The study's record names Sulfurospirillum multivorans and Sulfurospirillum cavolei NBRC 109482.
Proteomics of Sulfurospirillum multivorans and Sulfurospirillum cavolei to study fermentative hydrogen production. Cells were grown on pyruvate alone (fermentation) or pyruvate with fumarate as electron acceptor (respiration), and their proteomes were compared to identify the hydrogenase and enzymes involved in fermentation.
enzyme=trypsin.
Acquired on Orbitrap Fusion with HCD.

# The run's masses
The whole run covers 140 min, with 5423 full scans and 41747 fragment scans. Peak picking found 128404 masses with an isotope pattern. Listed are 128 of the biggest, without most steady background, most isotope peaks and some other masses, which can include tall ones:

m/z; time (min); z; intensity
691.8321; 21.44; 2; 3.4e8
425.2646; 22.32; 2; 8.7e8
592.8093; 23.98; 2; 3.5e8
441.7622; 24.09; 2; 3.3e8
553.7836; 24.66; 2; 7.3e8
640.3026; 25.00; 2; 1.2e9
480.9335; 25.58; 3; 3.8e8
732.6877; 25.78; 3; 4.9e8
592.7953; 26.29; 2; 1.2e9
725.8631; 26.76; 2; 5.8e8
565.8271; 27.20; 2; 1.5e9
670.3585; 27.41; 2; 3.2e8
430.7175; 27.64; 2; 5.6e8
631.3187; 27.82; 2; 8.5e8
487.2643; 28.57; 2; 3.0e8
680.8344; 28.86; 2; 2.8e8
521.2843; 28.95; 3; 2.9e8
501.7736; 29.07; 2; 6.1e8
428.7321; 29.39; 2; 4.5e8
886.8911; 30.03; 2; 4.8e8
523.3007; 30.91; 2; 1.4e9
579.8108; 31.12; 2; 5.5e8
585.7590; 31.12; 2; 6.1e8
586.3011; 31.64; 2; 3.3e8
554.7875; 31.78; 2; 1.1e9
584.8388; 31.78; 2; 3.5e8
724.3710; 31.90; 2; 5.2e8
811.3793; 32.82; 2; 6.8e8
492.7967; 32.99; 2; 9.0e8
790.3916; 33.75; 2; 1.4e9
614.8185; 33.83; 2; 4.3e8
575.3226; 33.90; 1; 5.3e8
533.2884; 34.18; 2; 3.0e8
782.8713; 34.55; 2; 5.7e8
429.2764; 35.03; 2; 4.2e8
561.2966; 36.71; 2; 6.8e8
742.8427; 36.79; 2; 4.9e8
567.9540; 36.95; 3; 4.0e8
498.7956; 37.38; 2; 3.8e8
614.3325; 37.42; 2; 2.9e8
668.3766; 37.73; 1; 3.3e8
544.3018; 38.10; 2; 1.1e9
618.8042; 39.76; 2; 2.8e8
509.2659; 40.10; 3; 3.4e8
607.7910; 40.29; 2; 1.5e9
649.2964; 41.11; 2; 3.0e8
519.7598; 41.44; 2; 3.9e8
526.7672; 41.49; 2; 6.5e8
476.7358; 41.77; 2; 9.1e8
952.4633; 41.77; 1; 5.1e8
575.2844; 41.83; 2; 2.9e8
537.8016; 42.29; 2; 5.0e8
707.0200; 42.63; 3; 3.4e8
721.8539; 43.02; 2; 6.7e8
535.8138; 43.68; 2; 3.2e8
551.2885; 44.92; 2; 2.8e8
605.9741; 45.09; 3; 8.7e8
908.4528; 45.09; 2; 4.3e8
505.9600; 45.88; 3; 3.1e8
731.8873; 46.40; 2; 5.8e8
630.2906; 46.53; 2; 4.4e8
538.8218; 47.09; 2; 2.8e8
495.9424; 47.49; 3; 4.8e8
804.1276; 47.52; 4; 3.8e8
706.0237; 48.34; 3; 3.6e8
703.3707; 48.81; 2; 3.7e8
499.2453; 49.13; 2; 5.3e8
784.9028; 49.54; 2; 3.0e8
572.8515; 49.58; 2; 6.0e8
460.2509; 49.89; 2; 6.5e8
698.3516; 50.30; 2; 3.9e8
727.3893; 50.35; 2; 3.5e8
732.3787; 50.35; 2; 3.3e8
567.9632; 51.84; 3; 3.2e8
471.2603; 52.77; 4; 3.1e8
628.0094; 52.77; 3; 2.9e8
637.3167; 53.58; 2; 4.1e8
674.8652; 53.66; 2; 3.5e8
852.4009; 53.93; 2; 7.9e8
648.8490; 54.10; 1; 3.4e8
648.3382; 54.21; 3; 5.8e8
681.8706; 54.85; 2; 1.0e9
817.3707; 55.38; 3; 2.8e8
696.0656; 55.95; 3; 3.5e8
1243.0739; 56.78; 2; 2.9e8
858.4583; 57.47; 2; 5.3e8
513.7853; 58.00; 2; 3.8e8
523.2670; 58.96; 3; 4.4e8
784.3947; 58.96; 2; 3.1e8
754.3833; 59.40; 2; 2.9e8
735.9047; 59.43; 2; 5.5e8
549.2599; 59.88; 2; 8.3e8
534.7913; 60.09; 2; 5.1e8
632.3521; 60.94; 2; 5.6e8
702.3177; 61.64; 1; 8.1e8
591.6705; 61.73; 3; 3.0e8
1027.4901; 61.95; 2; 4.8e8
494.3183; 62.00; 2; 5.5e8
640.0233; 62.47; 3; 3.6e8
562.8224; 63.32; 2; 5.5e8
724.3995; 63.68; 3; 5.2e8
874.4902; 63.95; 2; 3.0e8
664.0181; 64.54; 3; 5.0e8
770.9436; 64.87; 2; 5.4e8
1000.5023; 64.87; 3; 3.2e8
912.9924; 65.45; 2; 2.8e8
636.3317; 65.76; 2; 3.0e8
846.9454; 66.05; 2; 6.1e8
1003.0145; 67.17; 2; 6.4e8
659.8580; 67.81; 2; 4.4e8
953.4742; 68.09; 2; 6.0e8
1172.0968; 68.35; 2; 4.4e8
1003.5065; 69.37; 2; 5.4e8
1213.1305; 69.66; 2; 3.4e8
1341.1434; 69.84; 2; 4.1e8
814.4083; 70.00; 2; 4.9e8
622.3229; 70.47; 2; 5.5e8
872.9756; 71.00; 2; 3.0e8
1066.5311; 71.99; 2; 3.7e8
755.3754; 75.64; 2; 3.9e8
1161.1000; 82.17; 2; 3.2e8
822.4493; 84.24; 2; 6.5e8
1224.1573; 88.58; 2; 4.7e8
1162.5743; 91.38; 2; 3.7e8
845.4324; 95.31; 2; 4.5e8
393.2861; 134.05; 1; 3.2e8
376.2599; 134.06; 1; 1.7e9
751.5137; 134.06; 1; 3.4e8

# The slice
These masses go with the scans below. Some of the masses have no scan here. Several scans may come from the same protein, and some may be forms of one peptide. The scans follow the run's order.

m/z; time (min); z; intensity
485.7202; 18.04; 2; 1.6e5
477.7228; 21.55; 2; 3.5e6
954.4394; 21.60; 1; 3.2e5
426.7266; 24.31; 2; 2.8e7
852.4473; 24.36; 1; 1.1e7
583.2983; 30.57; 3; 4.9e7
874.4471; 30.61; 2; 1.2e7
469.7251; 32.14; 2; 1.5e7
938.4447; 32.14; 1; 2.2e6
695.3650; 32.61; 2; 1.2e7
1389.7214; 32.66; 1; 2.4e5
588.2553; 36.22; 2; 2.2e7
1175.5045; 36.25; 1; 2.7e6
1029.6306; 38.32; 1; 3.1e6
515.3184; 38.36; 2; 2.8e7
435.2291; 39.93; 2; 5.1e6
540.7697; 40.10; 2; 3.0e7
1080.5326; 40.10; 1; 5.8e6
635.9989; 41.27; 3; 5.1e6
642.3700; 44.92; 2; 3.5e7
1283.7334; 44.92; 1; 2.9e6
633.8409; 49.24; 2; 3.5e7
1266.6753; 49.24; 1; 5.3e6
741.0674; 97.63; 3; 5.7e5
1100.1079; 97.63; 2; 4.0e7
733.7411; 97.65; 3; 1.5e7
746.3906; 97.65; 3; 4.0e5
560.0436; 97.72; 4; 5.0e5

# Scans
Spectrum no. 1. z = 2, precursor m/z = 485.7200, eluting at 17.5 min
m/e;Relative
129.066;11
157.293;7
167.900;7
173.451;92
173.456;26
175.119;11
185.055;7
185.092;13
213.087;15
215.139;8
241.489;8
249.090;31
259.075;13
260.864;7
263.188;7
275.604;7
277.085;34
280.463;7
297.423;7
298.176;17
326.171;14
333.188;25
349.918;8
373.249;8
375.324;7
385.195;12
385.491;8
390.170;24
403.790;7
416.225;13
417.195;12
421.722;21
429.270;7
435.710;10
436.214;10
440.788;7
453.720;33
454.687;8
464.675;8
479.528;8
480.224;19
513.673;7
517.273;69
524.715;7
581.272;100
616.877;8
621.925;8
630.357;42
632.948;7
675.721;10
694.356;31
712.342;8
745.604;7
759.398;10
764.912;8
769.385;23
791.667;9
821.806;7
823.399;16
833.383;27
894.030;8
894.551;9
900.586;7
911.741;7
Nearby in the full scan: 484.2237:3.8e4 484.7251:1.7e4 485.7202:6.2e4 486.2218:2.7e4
Interpretation: M(ox)EITM(ox)SAR
Estimated probability: 99%
Peak annotations: y1+ (175.119); y3+ (333.188); y4+ (480.224); y5+ (581.272); y6+ (694.356); y7+ (823.399); b2+ (277.085); b3+ (390.170); y4-CH4SO+ (416.225); y5-CH4SO+ (517.273); y6-CH4SO+ (630.357); y7-CH4SO+ (759.398); b2-CH4SO+ (213.087); b2-H2O+ (259.075); b3-CH4SO+ (326.171); a2+ (249.090); p-CH4SO++ (453.720)

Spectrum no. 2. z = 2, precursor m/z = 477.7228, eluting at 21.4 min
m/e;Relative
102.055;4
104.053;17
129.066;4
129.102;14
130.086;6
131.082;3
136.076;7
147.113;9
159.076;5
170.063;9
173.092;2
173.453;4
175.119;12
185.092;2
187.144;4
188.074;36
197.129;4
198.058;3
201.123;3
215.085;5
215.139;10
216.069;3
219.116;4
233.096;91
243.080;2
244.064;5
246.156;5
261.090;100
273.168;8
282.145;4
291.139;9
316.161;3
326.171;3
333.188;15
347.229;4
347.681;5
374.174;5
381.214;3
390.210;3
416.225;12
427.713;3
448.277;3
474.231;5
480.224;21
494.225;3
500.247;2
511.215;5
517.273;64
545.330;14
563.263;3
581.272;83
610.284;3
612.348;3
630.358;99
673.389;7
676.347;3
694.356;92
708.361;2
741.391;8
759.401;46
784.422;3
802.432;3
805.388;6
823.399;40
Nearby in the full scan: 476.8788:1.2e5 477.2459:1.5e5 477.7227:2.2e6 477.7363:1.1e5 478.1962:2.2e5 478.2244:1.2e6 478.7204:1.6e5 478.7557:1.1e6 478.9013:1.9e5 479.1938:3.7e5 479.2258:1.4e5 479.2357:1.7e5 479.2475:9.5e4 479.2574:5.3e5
Relative to scan 1, this peptide measures about 15.99 Da lighter. The peaks in common include scan 1's y1+, y3+, y4+, y5+, y6+ and y7+. Shifted by that mass: that scan's b2+ to 261.090, b3+ to 374.174.
Interpretation: MEITM(ox)SAR
Estimated probability: 99%
Peak annotations: y1+ (175.119); y2+ (246.156); y3+ (333.188); y4+ (480.224); y5+ (581.272); y5++ (291.139); y6+ (694.356); y6++ (347.681); y7+ (823.399); b2+ (261.090); b3+ (374.174); y3-NH3+ (316.161); y4-CH4SO+ (416.225); y5-CH4SO+ (517.273); y5-H2O+ (563.263); y6-CH4SO+ (630.358); y6-H2O+ (676.347); y7-CH4SO+ (759.401); y7-H2O+ (805.388); b2-H2O+ (243.080); a2+ (233.096); SA-CO internal (131.082); SA internal (159.076); IT-CO internal (187.144); IT-H2O internal (197.129); IT internal (215.139); imm. E (102.055); imm. M (104.053)

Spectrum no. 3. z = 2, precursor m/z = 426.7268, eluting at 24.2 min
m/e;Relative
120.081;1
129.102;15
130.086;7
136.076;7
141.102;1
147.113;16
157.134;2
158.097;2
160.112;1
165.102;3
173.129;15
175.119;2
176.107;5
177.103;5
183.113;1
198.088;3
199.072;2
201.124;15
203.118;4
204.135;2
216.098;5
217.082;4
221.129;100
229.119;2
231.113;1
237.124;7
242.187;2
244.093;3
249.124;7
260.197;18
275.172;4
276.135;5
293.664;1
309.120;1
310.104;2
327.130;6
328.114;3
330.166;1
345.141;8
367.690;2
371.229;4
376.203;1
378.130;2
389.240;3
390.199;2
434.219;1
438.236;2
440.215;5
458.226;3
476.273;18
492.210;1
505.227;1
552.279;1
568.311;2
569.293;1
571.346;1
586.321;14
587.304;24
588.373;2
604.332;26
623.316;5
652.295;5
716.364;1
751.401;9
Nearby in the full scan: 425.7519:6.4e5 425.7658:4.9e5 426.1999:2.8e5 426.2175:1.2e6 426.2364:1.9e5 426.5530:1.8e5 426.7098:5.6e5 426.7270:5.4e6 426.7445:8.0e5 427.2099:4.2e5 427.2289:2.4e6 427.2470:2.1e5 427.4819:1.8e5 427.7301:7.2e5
Interpretation: TFQSELK
Estimated probability: 99%
Peak annotations: y1+ (147.113); y2+ (260.197); y3+ (389.240); y4+ (476.273); y5+ (604.332); y6+ (751.401); y6++ (376.203); b2+ (249.124); y1-H2O+ (129.102); y1-NH3+ (130.086); y2-H2O+ (242.187); y3-H2O+ (371.229); y5-H2O+ (586.321); y5-NH3+ (587.304); y5-H2O++ (293.664); y6-NH3++ (367.690); b2-H2O+ (231.113); a2+ (221.129); QS-H2O internal (198.088); SE-H2O internal (199.072); QS internal (216.098); SE internal (217.082); FQ internal (276.135); QSE-H2O internal (327.130); SEL internal (330.166); QSE internal (345.141); QSEL internal (458.226); FQSE internal (492.210); imm. F (120.081)
Probably mixed in: DLANYGAK (2+, m/z 426.22): b2+ (229.119); y3+ (275.172); y4+ (438.236); y5+ (552.279); y6+ (623.316)

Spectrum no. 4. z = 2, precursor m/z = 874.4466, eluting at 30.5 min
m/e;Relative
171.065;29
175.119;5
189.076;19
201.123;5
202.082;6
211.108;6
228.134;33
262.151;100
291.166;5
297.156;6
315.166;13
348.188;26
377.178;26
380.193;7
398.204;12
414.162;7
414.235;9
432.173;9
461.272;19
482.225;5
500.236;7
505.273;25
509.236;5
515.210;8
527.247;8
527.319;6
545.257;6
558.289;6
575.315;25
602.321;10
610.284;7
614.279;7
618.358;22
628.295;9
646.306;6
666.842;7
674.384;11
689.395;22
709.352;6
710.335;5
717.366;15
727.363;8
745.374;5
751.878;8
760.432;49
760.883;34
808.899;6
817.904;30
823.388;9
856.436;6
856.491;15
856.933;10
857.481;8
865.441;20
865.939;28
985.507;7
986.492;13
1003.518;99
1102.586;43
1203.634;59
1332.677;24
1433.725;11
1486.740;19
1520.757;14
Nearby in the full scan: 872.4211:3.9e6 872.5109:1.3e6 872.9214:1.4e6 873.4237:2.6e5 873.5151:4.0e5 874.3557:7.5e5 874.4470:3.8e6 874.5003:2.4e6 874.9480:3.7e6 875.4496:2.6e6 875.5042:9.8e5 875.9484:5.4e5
Interpretation: INSTETVQDAALKDSR
Estimated probability: 99%
Peak annotations: y1+ (175.119); y2+ (262.151); y3+ (377.178); y4+ (505.273); y5+ (618.358); y6+ (689.395); y7+ (760.432); y9+ (1003.518); y10+ (1102.586); y11+ (1203.634); y11++ (602.321); y12+ (1332.677); y12++ (666.842); y13+ (1433.725); y13++ (717.366); y14+ (1520.757); y14++ (760.883); y15++ (817.904); b2+ (228.134); b3+ (315.166); b5+ (545.257); b6+ (646.306); b7+ (745.374); b14+ (1486.740); y9-H2O+ (985.507); y9-NH3+ (986.492); y14-H2O++ (751.878); y15-H2O++ (808.899); b2-NH3+ (211.108); b3-H2O+ (297.156); b4-H2O+ (398.204); b5-H2O+ (527.247); b6-H2O+ (628.295); b7-H2O+ (727.363); p-H2O++ (865.441); p-NH3++ (865.939); TV internal (201.123); NS internal (202.082); NSTE internal (432.173)

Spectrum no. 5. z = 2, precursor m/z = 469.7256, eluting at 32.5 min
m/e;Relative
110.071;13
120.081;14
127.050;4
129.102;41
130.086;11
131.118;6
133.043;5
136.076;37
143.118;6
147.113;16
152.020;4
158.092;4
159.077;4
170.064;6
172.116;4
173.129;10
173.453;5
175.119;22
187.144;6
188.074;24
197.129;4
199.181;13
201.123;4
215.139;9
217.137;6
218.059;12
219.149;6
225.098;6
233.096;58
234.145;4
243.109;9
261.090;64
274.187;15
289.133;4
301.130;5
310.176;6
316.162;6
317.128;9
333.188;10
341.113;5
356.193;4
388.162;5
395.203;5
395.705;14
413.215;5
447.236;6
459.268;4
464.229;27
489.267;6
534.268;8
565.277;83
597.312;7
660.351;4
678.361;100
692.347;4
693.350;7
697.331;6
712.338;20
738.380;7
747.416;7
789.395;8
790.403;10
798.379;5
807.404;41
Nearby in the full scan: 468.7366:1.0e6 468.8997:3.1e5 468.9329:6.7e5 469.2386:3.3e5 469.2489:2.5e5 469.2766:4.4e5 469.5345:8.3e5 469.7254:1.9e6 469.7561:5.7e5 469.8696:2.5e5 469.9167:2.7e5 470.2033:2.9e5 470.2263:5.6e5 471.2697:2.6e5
Compared with scan 2, the neutral mass is about 15.99 Da lighter. Shared peaks include that scan's b2+, y1+ and y3+. Moved by the same mass: scan 2's y4+ to 464.229, y5+ to 565.277, y6+ to 678.361, y7+ to 807.404.
Interpretation: MEITMSAR
Estimated probability: 99%
Peak annotations: y1+ (175.119); y3+ (333.188); y4+ (464.229); y5+ (565.277); y6+ (678.361); y7+ (807.404); b2+ (261.090); y1-NH3+ (158.092); y3-NH3+ (316.162); y6-H2O+ (660.351); y7-H2O+ (789.395); y7-H2O++ (395.203); a2+ (233.096); SA internal (159.077); IT-CO internal (187.144); IT-H2O internal (197.129); IT internal (215.139)

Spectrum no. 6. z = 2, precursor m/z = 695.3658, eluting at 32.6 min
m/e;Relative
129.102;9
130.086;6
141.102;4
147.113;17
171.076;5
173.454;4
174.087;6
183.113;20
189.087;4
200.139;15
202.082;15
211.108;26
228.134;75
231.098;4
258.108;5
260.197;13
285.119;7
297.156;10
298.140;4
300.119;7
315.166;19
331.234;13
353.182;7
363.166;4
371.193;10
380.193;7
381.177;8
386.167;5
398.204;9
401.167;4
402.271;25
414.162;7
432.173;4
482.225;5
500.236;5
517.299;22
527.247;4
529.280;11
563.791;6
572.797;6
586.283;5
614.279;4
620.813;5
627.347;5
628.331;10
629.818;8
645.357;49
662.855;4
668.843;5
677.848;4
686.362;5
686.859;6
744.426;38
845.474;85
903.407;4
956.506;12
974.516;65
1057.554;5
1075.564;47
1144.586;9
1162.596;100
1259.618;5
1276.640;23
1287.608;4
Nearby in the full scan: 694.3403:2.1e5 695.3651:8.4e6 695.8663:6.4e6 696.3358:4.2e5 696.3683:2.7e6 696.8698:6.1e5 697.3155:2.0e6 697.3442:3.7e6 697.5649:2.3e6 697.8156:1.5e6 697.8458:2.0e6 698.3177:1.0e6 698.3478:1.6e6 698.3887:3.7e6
Against scan 4, this peptide measures about 358.16 Da lighter. Shared peaks include that scan's b2+ and b3+. Shifted by that mass: scan 4's y4+ to 147.113 (y1+ here), y5+ to 260.197 (y2+ here), y6+ to 331.234 (y3+ here), y7+ to 402.271 (y4+ here), y9+ to 645.357 (y6+ here).
Interpretation: INSTETVQDAALK
Estimated probability: 99%
Peak annotations: y1+ (147.113); y2+ (260.197); y3+ (331.234); y4+ (402.271); y5+ (517.299); y6+ (645.357); y7+ (744.426); y8+ (845.474); y9+ (974.516); y10+ (1075.564); y11+ (1162.596); y12+ (1276.640); b2+ (228.134); b3+ (315.166); y1-H2O+ (129.102); y1-NH3+ (130.086); y6-H2O+ (627.347); y6-NH3+ (628.331); y9-H2O+ (956.506); y10-H2O+ (1057.554); y10-H2O++ (529.280); y11-H2O+ (1144.586); y11-H2O++ (572.797); y12-NH3+ (1259.618); y12-H2O++ (629.818); b2-NH3+ (211.108); b3-H2O+ (297.156); b3-NH3+ (298.140); b4-H2O+ (398.204); b5-H2O+ (527.247); a2+ (200.139); p-H2O++ (686.362); ST-H2O internal (171.076); NS-CO internal (174.087); ST internal (189.087); NS internal (202.082); TE internal (231.098); DAA internal (258.108); DAAL internal (371.193); QDAA internal (386.167); NSTE internal (432.173); p-H2O++ 13C (686.859)

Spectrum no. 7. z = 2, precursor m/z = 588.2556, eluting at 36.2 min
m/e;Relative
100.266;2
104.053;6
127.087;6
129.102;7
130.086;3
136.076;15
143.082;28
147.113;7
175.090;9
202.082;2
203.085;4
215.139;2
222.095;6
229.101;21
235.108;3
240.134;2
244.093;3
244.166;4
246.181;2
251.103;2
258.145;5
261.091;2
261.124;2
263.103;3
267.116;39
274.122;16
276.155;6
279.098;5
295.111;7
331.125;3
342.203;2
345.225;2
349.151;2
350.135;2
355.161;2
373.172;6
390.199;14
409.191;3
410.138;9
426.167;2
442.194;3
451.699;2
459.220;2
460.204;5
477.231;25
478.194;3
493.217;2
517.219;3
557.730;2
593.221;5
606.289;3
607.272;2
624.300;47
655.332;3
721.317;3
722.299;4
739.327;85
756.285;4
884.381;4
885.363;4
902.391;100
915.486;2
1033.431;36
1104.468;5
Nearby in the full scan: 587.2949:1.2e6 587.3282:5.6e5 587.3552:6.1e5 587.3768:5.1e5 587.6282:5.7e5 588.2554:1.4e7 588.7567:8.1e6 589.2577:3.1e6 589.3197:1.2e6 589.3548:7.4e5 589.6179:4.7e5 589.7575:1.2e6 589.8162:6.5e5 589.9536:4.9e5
Interpretation: AAMYDFSNEK
Estimated probability: 99%
Peak annotations: y1+ (147.113); y2+ (276.155); y3+ (390.199); y4+ (477.231); y5+ (624.300); y6+ (739.327); y7+ (902.391); y7++ (451.699); y8+ (1033.431); y8++ (517.219); y9+ (1104.468); b2+ (143.082); b3+ (274.122); y1-H2O+ (129.102); y1-NH3+ (130.086); y2-H2O+ (258.145); y3-NH3+ (373.172); y4-H2O+ (459.220); y4-NH3+ (460.204); y5-H2O+ (606.289); y5-NH3+ (607.272); y6-H2O+ (721.317); y6-NH3+ (722.299); y7-H2O+ (884.381); y7-NH3+ (885.363); AM-CO internal (175.090); SN internal (202.082); AM internal (203.085); FS internal (235.108); NE internal (244.093); YD-CO internal (251.103); DF internal (263.103); MY-CO internal (267.116); YD internal (279.098); MY internal (295.111); SNE internal (331.125); FSN internal (349.151); DFS internal (350.135); MYD internal (410.138); YDF internal (426.167); FSNE internal (478.194); imm. M (104.053); imm. Y (136.076)

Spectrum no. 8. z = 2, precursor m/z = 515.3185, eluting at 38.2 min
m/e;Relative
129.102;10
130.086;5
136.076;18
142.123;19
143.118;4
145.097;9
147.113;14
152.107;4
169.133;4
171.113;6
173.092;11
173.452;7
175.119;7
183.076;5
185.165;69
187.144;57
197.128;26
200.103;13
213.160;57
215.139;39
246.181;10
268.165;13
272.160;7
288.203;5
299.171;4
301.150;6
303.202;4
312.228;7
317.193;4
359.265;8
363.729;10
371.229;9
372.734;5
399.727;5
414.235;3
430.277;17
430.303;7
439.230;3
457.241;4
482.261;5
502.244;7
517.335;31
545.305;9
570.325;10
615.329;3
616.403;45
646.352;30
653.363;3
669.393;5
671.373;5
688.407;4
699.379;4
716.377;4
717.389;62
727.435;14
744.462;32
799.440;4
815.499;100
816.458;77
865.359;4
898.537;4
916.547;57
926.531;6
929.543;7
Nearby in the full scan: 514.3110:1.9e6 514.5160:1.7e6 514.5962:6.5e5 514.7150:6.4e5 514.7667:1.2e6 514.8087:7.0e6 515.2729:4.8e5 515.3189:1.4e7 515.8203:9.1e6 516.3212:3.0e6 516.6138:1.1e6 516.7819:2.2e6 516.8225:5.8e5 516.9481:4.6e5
Interpretation: ITAQVSALVK
Estimated probability: 99%
Peak annotations: y1+ (147.113); y2+ (246.181); y3+ (359.265); y4+ (430.303); y5+ (517.335); y6+ (616.403); y7+ (744.462); y7++ (372.734); y8+ (815.499); y9+ (916.547); b2+ (215.139); b4+ (414.235); b7+ (671.373); y1-H2O+ (129.102); y1-NH3+ (130.086); y7-NH3+ (727.435); y7-H2O++ (363.729); y9-H2O+ (898.537); b2-H2O+ (197.128); b3-H2O+ (268.165); b7-H2O+ (653.363); a2+ (187.144); TA-CO internal (145.097); TA internal (173.092); LV-CO internal (185.165); AQ internal (200.103); LV internal (213.160); SAL internal (272.160); AQV internal (299.171); TAQ internal (301.150); VSAL internal (371.229)

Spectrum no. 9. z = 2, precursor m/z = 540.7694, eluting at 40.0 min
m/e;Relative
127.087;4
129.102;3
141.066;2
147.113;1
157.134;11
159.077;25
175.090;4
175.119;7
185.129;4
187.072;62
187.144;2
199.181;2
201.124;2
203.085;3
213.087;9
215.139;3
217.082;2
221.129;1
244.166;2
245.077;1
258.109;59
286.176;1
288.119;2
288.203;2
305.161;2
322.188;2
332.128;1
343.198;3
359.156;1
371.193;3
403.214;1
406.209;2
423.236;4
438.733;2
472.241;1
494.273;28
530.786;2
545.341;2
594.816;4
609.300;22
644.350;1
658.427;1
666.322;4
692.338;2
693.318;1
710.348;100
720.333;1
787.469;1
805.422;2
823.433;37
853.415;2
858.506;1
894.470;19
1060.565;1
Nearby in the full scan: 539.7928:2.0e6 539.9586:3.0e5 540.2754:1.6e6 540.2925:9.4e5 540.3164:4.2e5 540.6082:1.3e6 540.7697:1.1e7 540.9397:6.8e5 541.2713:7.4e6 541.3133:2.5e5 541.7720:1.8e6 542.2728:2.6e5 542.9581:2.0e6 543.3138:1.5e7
Interpretation: DAAITDATFR
Estimated probability: 99%
Peak annotations: y1+ (175.119); y2+ (322.188); y3+ (423.236); y4+ (494.273); y5+ (609.300); y6+ (710.348); y7+ (823.433); y8+ (894.470); b2+ (187.072); b3+ (258.109); b4+ (371.193); b5+ (472.241); y2-NH3+ (305.161); y3-NH3+ (406.209); y6-H2O+ (692.338); y6-NH3+ (693.318); y7-H2O+ (805.422); y7-H2O++ (403.214); y8-H2O++ (438.733); a2+ (159.077); a4+ (343.198); AI-CO internal (157.134); AI internal (185.129); IT-CO internal (187.144); IT internal (215.139); TD internal (217.082); AIT internal (286.176); TDA internal (288.119)

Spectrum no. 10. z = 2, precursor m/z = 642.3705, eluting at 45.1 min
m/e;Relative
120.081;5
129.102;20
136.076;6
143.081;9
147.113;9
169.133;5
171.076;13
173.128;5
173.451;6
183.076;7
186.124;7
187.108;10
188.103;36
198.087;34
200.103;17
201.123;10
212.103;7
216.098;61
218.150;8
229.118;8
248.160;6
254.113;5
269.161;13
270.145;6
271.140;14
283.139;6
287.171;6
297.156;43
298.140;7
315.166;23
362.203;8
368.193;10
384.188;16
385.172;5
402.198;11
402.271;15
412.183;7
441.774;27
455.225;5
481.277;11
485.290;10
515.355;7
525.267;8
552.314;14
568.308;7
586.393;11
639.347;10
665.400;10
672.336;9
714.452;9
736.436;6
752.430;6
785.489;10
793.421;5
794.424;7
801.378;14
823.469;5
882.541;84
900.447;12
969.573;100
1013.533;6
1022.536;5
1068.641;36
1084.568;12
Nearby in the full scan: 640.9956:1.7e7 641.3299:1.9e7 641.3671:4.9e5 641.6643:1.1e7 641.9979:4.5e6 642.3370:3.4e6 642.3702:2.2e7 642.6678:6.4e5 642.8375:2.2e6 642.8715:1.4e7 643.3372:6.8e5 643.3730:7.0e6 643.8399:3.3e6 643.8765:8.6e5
Interpretation: NTVSPAQAIALAK
Estimated probability: 99%
Peak annotations: y1+ (147.113); y2+ (218.150); y4+ (402.271); y5+ (515.355); y6+ (586.393); y7+ (714.452); y8+ (785.489); y9+ (882.541); y9++ (441.774); y10+ (969.573); y10++ (485.290); y11+ (1068.641); b2+ (216.098); b3+ (315.166); b4+ (402.198); y1-H2O+ (129.102); y2-NH3+ (201.123); b2-H2O+ (198.087); b3-H2O+ (297.156); b3-NH3+ (298.140); b4-H2O+ (384.188); b4-NH3+ (385.172); a2+ (188.103); a3+ (287.171); VS internal (187.108); AQ internal (200.103); AQA internal (271.140); PAQA internal (368.193); PAQAI internal (481.277); PAQAIA internal (552.314)
Probably mixed in: GKPVPNAEVEVEFYNTK (3+, m/z 641.00): b2+ (186.124); y2+ (248.160); y3+ (362.203); y4+ (525.267); y5+ (672.336); b8+ (793.421); y6+ (801.378); y7+ (900.447)

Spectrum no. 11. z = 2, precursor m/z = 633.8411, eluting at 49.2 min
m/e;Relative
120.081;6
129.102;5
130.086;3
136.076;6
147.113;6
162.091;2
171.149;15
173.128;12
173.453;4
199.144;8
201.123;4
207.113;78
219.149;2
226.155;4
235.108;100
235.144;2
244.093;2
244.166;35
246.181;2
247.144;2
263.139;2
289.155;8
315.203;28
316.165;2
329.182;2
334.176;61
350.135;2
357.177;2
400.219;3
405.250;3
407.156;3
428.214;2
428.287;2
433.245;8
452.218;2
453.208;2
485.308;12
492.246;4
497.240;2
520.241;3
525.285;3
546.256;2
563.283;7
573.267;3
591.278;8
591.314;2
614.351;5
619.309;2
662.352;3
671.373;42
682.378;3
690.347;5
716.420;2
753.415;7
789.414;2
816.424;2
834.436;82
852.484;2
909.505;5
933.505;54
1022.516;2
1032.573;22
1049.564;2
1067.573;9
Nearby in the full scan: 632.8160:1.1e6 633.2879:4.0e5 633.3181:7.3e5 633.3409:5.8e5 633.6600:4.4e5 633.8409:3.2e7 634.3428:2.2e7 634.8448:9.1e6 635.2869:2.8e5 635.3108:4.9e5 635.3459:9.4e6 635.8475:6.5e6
Interpretation: SFVVYGEGIAPK
Estimated probability: 99%
Peak annotations: y1+ (147.113); y2+ (244.166); y3+ (315.203); y4+ (428.287); y5+ (485.308); y6+ (614.351); y7+ (671.373); y8+ (834.436); y9+ (933.505); y10+ (1032.573); b2+ (235.108); b3+ (334.176); b4+ (433.245); y1-H2O+ (129.102); y1-NH3+ (130.086); y2-H2O+ (226.155); y8-H2O+ (816.424); b3-H2O+ (316.165); a2+ (207.113); a4+ (405.250); VV-CO internal (171.149); VV internal (199.144); FV-CO internal (219.149); VY-CO internal (235.144); GEG internal (244.093); FV internal (247.144); VY internal (263.139); YGE internal (350.135); GEGI internal (357.177); YGEG internal (407.156); imm. F (120.081); imm. Y (136.076)

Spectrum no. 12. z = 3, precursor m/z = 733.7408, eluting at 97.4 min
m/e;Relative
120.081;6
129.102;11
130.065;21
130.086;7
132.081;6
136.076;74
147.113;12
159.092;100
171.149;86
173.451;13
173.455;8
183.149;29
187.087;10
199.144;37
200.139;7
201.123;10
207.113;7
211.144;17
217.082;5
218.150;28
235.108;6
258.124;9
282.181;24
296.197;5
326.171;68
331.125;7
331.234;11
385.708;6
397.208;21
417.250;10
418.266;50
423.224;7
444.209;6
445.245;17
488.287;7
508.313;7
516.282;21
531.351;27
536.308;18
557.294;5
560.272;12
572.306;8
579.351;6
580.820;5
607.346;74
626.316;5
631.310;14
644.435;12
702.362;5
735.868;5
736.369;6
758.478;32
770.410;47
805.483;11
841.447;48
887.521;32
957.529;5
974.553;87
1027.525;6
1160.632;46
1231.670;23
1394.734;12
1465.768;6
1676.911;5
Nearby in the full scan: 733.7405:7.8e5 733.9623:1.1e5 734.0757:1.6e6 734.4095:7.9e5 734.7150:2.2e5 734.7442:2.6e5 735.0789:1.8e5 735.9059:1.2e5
Interpretation: VVPIDPLAYAWSENLLSIAK
Estimated probability: 99%
Peak annotations: y1+ (147.113); y2+ (218.150); y3+ (331.234); y4+ (418.266); y5+ (531.351); y6+ (644.435); y7+ (758.478); y8+ (887.521); y9+ (974.553); y10+ (1160.632); y10++ (580.820); y11+ (1231.670); y12+ (1394.734); y13+ (1465.768); b2+ (199.144); b3+ (296.197); b8+ (805.483); y1-H2O+ (129.102); y1-NH3+ (130.086); y2-H2O+ (200.139); y2-NH3+ (201.123); y9-NH3+ (957.529); y10-NH3++ (572.306); a2+ (171.149); PI-CO internal (183.149); AY-CO internal (207.113); PI internal (211.144); SE internal (217.082); AY internal (235.108); AW internal (258.124); PLA internal (282.181); PID internal (326.171); SEN internal (331.125); DPLA internal (397.208); PIDP internal (423.224); SENL internal (444.209); PLAY internal (445.245); PLAYA internal (516.282); PIDPL internal (536.308); PIDPLA internal (607.346); PLAYAW internal (702.362); imm. Y (136.076); imm. W (159.092)

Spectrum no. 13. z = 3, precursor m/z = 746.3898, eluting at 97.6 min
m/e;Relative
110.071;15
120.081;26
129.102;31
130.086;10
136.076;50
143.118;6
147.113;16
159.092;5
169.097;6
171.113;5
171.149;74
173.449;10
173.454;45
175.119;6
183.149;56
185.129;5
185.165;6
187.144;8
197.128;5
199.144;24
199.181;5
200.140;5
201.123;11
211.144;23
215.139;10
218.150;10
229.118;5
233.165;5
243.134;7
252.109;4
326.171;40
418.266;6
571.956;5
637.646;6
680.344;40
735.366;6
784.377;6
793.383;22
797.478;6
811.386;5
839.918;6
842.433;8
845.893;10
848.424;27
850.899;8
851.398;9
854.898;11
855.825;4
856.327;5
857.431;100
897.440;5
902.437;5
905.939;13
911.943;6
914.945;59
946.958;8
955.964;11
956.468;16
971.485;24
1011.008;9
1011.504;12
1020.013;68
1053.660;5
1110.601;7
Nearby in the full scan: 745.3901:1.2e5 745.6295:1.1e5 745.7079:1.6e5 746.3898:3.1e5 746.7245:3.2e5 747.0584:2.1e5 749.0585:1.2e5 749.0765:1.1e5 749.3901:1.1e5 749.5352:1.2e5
Interpretation: VVPIDPLAYAWSENLLSIAK with a calcium ion in place of two protons (+37.947 Da) (unlocalised)
Estimated probability: 40%
Close rivals: something unlisted (60%)
Peak annotations: y1+ (147.113); y2+ (218.150); y4+ (418.266); y15++ (857.431); y16++ (914.945); y17++ (971.485); y18++ (1020.013); y18+++ (680.344); b2+ (199.144); y1-H2O+ (129.102); y1-NH3+ (130.086); y2-H2O+ (200.140); y2-NH3+ (201.123); y15-H2O++ (848.424); y16-H2O++ (905.939); y18-H2O++ (1011.008); y18-NH3++ (1011.504); a2+ (171.149); PI-CO internal (183.149); LA internal (185.129); VP internal (197.128); PI internal (211.144); ID internal (229.118); PID internal (326.171); imm. Y (136.076); imm. W (159.092)

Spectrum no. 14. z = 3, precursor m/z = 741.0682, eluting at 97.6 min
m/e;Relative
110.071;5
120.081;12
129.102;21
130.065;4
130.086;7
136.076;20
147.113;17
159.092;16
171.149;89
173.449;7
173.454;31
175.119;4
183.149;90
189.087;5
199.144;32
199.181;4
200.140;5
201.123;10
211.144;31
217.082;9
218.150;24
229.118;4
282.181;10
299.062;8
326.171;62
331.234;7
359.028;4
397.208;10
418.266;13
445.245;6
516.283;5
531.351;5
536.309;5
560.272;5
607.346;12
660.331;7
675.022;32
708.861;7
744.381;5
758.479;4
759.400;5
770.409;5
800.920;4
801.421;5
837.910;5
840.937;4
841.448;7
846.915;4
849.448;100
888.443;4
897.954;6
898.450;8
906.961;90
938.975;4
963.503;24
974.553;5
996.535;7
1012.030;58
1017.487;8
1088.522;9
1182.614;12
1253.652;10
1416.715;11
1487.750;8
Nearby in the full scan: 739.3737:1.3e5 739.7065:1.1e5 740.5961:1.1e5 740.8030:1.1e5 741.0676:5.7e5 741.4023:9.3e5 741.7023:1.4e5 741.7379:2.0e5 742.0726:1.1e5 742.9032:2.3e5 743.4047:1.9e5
Against scan 12, the neutral mass is about 21.98 Da heavier. The peaks in common include scan 12's b2+, y1+, y2+, y3+, y4+, y5+ and y7+. Shifted by that mass: scan 12's y9+ to 996.535, y10+ to 1182.614, y11+ to 1253.652, y12+ to 1416.715, y13+ to 1487.750.
Interpretation: VVPIDPLAYAWSENLLSIAK, carrying a sodium ion in place of a proton (+21.982 Da) at an undetermined site
Estimated probability: 90%
Peak annotations: y1+ (147.113); y2+ (218.150); y3+ (331.234); y4+ (418.266); y5+ (531.351); y7+ (758.479); y9+ (996.535); y10+ (1182.614); y11+ (1253.652); y12+ (1416.715); y12++ (708.861); y13+ (1487.750); y13++ (744.381); y14++ (800.920); y15++ (849.448); y16++ (906.961); y17++ (963.503); y18++ (1012.030); y18+++ (675.022); b2+ (199.144); y1-H2O+ (129.102); y1-NH3+ (130.086); y2-H2O+ (200.140); y2-NH3+ (201.123); y15-NH3++ (840.937); y16-H2O++ (897.954); y16-NH3++ (898.450); a2+ (171.149); PI-CO internal (183.149); PI internal (211.144); ID internal (229.118); PLA internal (282.181); PID internal (326.171); DPLA internal (397.208); PLAY internal (445.245); PLAYA internal (516.283); PIDPL internal (536.309); PIDPLA internal (607.346); imm. Y (136.076); imm. W (159.092); y14++ 13C (801.421)

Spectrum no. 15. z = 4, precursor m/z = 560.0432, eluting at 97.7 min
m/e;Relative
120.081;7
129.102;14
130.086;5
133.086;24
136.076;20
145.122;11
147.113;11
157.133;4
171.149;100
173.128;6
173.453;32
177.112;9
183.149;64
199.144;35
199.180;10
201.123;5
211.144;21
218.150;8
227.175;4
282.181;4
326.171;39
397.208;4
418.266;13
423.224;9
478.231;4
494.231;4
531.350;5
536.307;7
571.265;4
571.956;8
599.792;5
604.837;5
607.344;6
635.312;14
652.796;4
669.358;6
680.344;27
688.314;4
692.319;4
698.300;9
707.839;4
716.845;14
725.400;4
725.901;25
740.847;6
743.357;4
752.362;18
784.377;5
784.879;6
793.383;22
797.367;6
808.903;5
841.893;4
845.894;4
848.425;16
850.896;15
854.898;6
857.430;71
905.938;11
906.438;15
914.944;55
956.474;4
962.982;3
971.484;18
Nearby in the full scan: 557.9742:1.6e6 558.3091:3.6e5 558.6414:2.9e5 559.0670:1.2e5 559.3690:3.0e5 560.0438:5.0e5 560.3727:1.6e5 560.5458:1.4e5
Against scan 12, this peptide measures about 37.94 Da heavier. The peaks in common include that scan's b2+, y1+, y2+, y4+ and y5+. Shifted by that mass, divided by the ion's charge: that scan's y10++ to 599.792.
Interpretation: VVPIDPLAYAWSENLLSIAK + a calcium ion in place of two protons (+37.947 Da) (site open)
Estimated probability: 90%
Peak annotations: y1+ (147.113); y2+ (218.150); y4+ (418.266); y5+ (531.350); y10++ (599.792); y11++ (635.312); y12++ (716.845); y13++ (752.362); y14++ (808.903); y15++ (857.430); y16++ (914.944); y17++ (971.484); b2+ (199.144); y1-H2O+ (129.102); y1-NH3+ (130.086); y2-NH3+ (201.123); y12-H2O++ (707.839); y13-H2O++ (743.357); y15-H2O++ (848.425); y16-H2O++ (905.938); y16-NH3++ (906.438); a2+ (171.149); PI-CO internal (183.149); LL-CO internal (199.180); PI internal (211.144); LL internal (227.175); PLA internal (282.181); PID internal (326.171); DPLA internal (397.208); PIDP internal (423.224); PIDPL internal (536.307); PIDPLA internal (607.344); imm. Y (136.076)

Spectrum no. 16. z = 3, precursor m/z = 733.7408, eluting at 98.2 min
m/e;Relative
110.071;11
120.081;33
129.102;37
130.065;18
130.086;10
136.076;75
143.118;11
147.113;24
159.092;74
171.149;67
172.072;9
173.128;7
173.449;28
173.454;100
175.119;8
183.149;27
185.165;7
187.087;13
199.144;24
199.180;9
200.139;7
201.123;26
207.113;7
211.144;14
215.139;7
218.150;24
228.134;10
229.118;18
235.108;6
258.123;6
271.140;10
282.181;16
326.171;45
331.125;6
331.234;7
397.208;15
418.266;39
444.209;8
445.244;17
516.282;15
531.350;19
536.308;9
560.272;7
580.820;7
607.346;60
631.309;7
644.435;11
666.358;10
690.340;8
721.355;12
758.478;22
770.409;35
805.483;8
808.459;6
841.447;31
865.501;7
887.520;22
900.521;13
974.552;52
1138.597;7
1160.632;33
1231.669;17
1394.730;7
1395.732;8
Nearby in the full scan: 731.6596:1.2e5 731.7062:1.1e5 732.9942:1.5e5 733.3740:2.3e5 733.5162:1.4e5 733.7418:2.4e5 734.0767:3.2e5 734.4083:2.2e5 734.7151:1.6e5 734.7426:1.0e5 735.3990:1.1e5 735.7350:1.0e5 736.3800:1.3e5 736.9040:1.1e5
Same precursor as scan 12. The peaks in common include that scan's y6+, y7+, y8+, y9+, y10+, y10++, y11+ and y12+.
Interpretation: VVPIDPLAYAWSENLLSIAK
Estimated probability: 99%
Peak annotations: y1+ (147.113); y2+ (218.150); y3+ (331.234); y4+ (418.266); y5+ (531.350); y6+ (644.435); y7+ (758.478); y8+ (887.520); y9+ (974.552); y10+ (1160.632); y10++ (580.820); y11+ (1231.669); y12+ (1394.730); b2+ (199.144); b8+ (805.483); y1-H2O+ (129.102); y1-NH3+ (130.086); y2-H2O+ (200.139); y2-NH3+ (201.123); a2+ (171.149); PI-CO internal (183.149); AY-CO internal (207.113); PI internal (211.144); NL internal (228.134); ID internal (229.118); AY internal (235.108); AW internal (258.123); PLA internal (282.181); PID internal (326.171); SEN internal (331.125); DPLA internal (397.208); SENL internal (444.209); PLAY internal (445.244); PLAYA internal (516.282); PIDPL internal (536.308); PIDPLA internal (607.346); imm. Y (136.076); imm. W (159.092); y12+ 13C (1395.732)

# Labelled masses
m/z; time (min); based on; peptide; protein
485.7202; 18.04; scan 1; M(ox)EITM(ox)SAR; LPP20 lipoprotein (A0AA86DYI5)
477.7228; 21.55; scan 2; MEITM(ox)SAR; LPP20 lipoprotein (A0AA86DYI5)
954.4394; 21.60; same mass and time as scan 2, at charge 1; MEITM(ox)SAR; LPP20 lipoprotein (A0AA86DYI5)
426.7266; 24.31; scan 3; TFQSELK; Manganese/zinc/iron chelate uptake transporter (MZT) family, periplasmic-binding protein (A0AA86DYA4)
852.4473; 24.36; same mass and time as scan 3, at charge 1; TFQSELK; Manganese/zinc/iron chelate uptake transporter (MZT) family, periplasmic-binding protein (A0AA86DYA4)
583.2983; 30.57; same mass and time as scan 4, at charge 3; INSTETVQDAALKDSR; LPP20 lipoprotein (A0AA86DYI5)
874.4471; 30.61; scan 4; INSTETVQDAALKDSR; LPP20 lipoprotein (A0AA86DYI5)
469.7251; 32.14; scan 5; MEITMSAR; LPP20 lipoprotein (A0AA86DYI5)
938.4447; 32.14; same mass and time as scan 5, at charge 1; MEITMSAR; LPP20 lipoprotein (A0AA86DYI5)
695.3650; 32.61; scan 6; INSTETVQDAALK; LPP20 lipoprotein (A0AA86DYI5)
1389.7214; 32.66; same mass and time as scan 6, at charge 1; INSTETVQDAALK; LPP20 lipoprotein (A0AA86DYI5)
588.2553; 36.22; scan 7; AAMYDFSNEK; LPP20 lipoprotein (A0AA86DYI5)
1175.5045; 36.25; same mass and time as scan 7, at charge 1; AAMYDFSNEK; LPP20 lipoprotein (A0AA86DYI5)
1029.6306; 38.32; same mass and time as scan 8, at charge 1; ITAQVSALVK; LPP20 lipoprotein (A0AA86DYI5)
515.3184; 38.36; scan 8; ITAQVSALVK; LPP20 lipoprotein (A0AA86DYI5)
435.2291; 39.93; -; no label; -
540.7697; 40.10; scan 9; DAAITDATFR; LPP20 lipoprotein (A0AA86DYI5)
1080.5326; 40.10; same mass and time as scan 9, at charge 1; DAAITDATFR; LPP20 lipoprotein (A0AA86DYI5)
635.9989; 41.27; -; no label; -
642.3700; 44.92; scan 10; NTVSPAQAIALAK; LPP20 lipoprotein (A0AA86DYI5)
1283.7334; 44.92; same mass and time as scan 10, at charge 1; NTVSPAQAIALAK; LPP20 lipoprotein (A0AA86DYI5)
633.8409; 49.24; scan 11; SFVVYGEGIAPK; LPP20 lipoprotein (A0AA86DYI5)
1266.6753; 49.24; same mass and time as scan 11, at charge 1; SFVVYGEGIAPK; LPP20 lipoprotein (A0AA86DYI5)
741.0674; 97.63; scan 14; VVPIDPLAYAWSENLLSIAK with a sodium ion in place of a proton (+21.982 Da) (unlocalised); Manganese/zinc/iron chelate uptake transporter (MZT) family, periplasmic-binding protein (A0AA86DYA4)
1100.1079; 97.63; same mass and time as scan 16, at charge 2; VVPIDPLAYAWSENLLSIAK; Manganese/zinc/iron chelate uptake transporter (MZT) family, periplasmic-binding protein (A0AA86DYA4)
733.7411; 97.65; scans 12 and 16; VVPIDPLAYAWSENLLSIAK; Manganese/zinc/iron chelate uptake transporter (MZT) family, periplasmic-binding protein (A0AA86DYA4)
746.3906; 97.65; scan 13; VVPIDPLAYAWSENLLSIAK with a calcium ion in place of two protons (+37.947 Da) (unlocalised) (only a guess); Manganese/zinc/iron chelate uptake transporter (MZT) family, periplasmic-binding protein (A0AA86DYA4), if the peptide is right
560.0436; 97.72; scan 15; VVPIDPLAYAWSENLLSIAK, carrying a calcium ion in place of two protons (+37.947 Da) at an undetermined site; Manganese/zinc/iron chelate uptake transporter (MZT) family, periplasmic-binding protein (A0AA86DYA4)

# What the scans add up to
- Scans 1, 2, 4, 5, 6, 7, 8, 9, 10 and 11: 8 peptides of LPP20 lipoprotein (SMUL_0398, A0AA86DYI5). These scans cover residues 33-67, 87-122 and 130-137 of its 145 residues.
- Scans 3, 12, 14, 15 and 16: 2 peptides of Manganese/zinc/iron chelate uptake transporter (MZT) family, periplasmic-binding protein (SMUL_0188, A0AA86DYA4). These scans cover residues 266-292 of its 292 residues. Scan 13 may belong here too.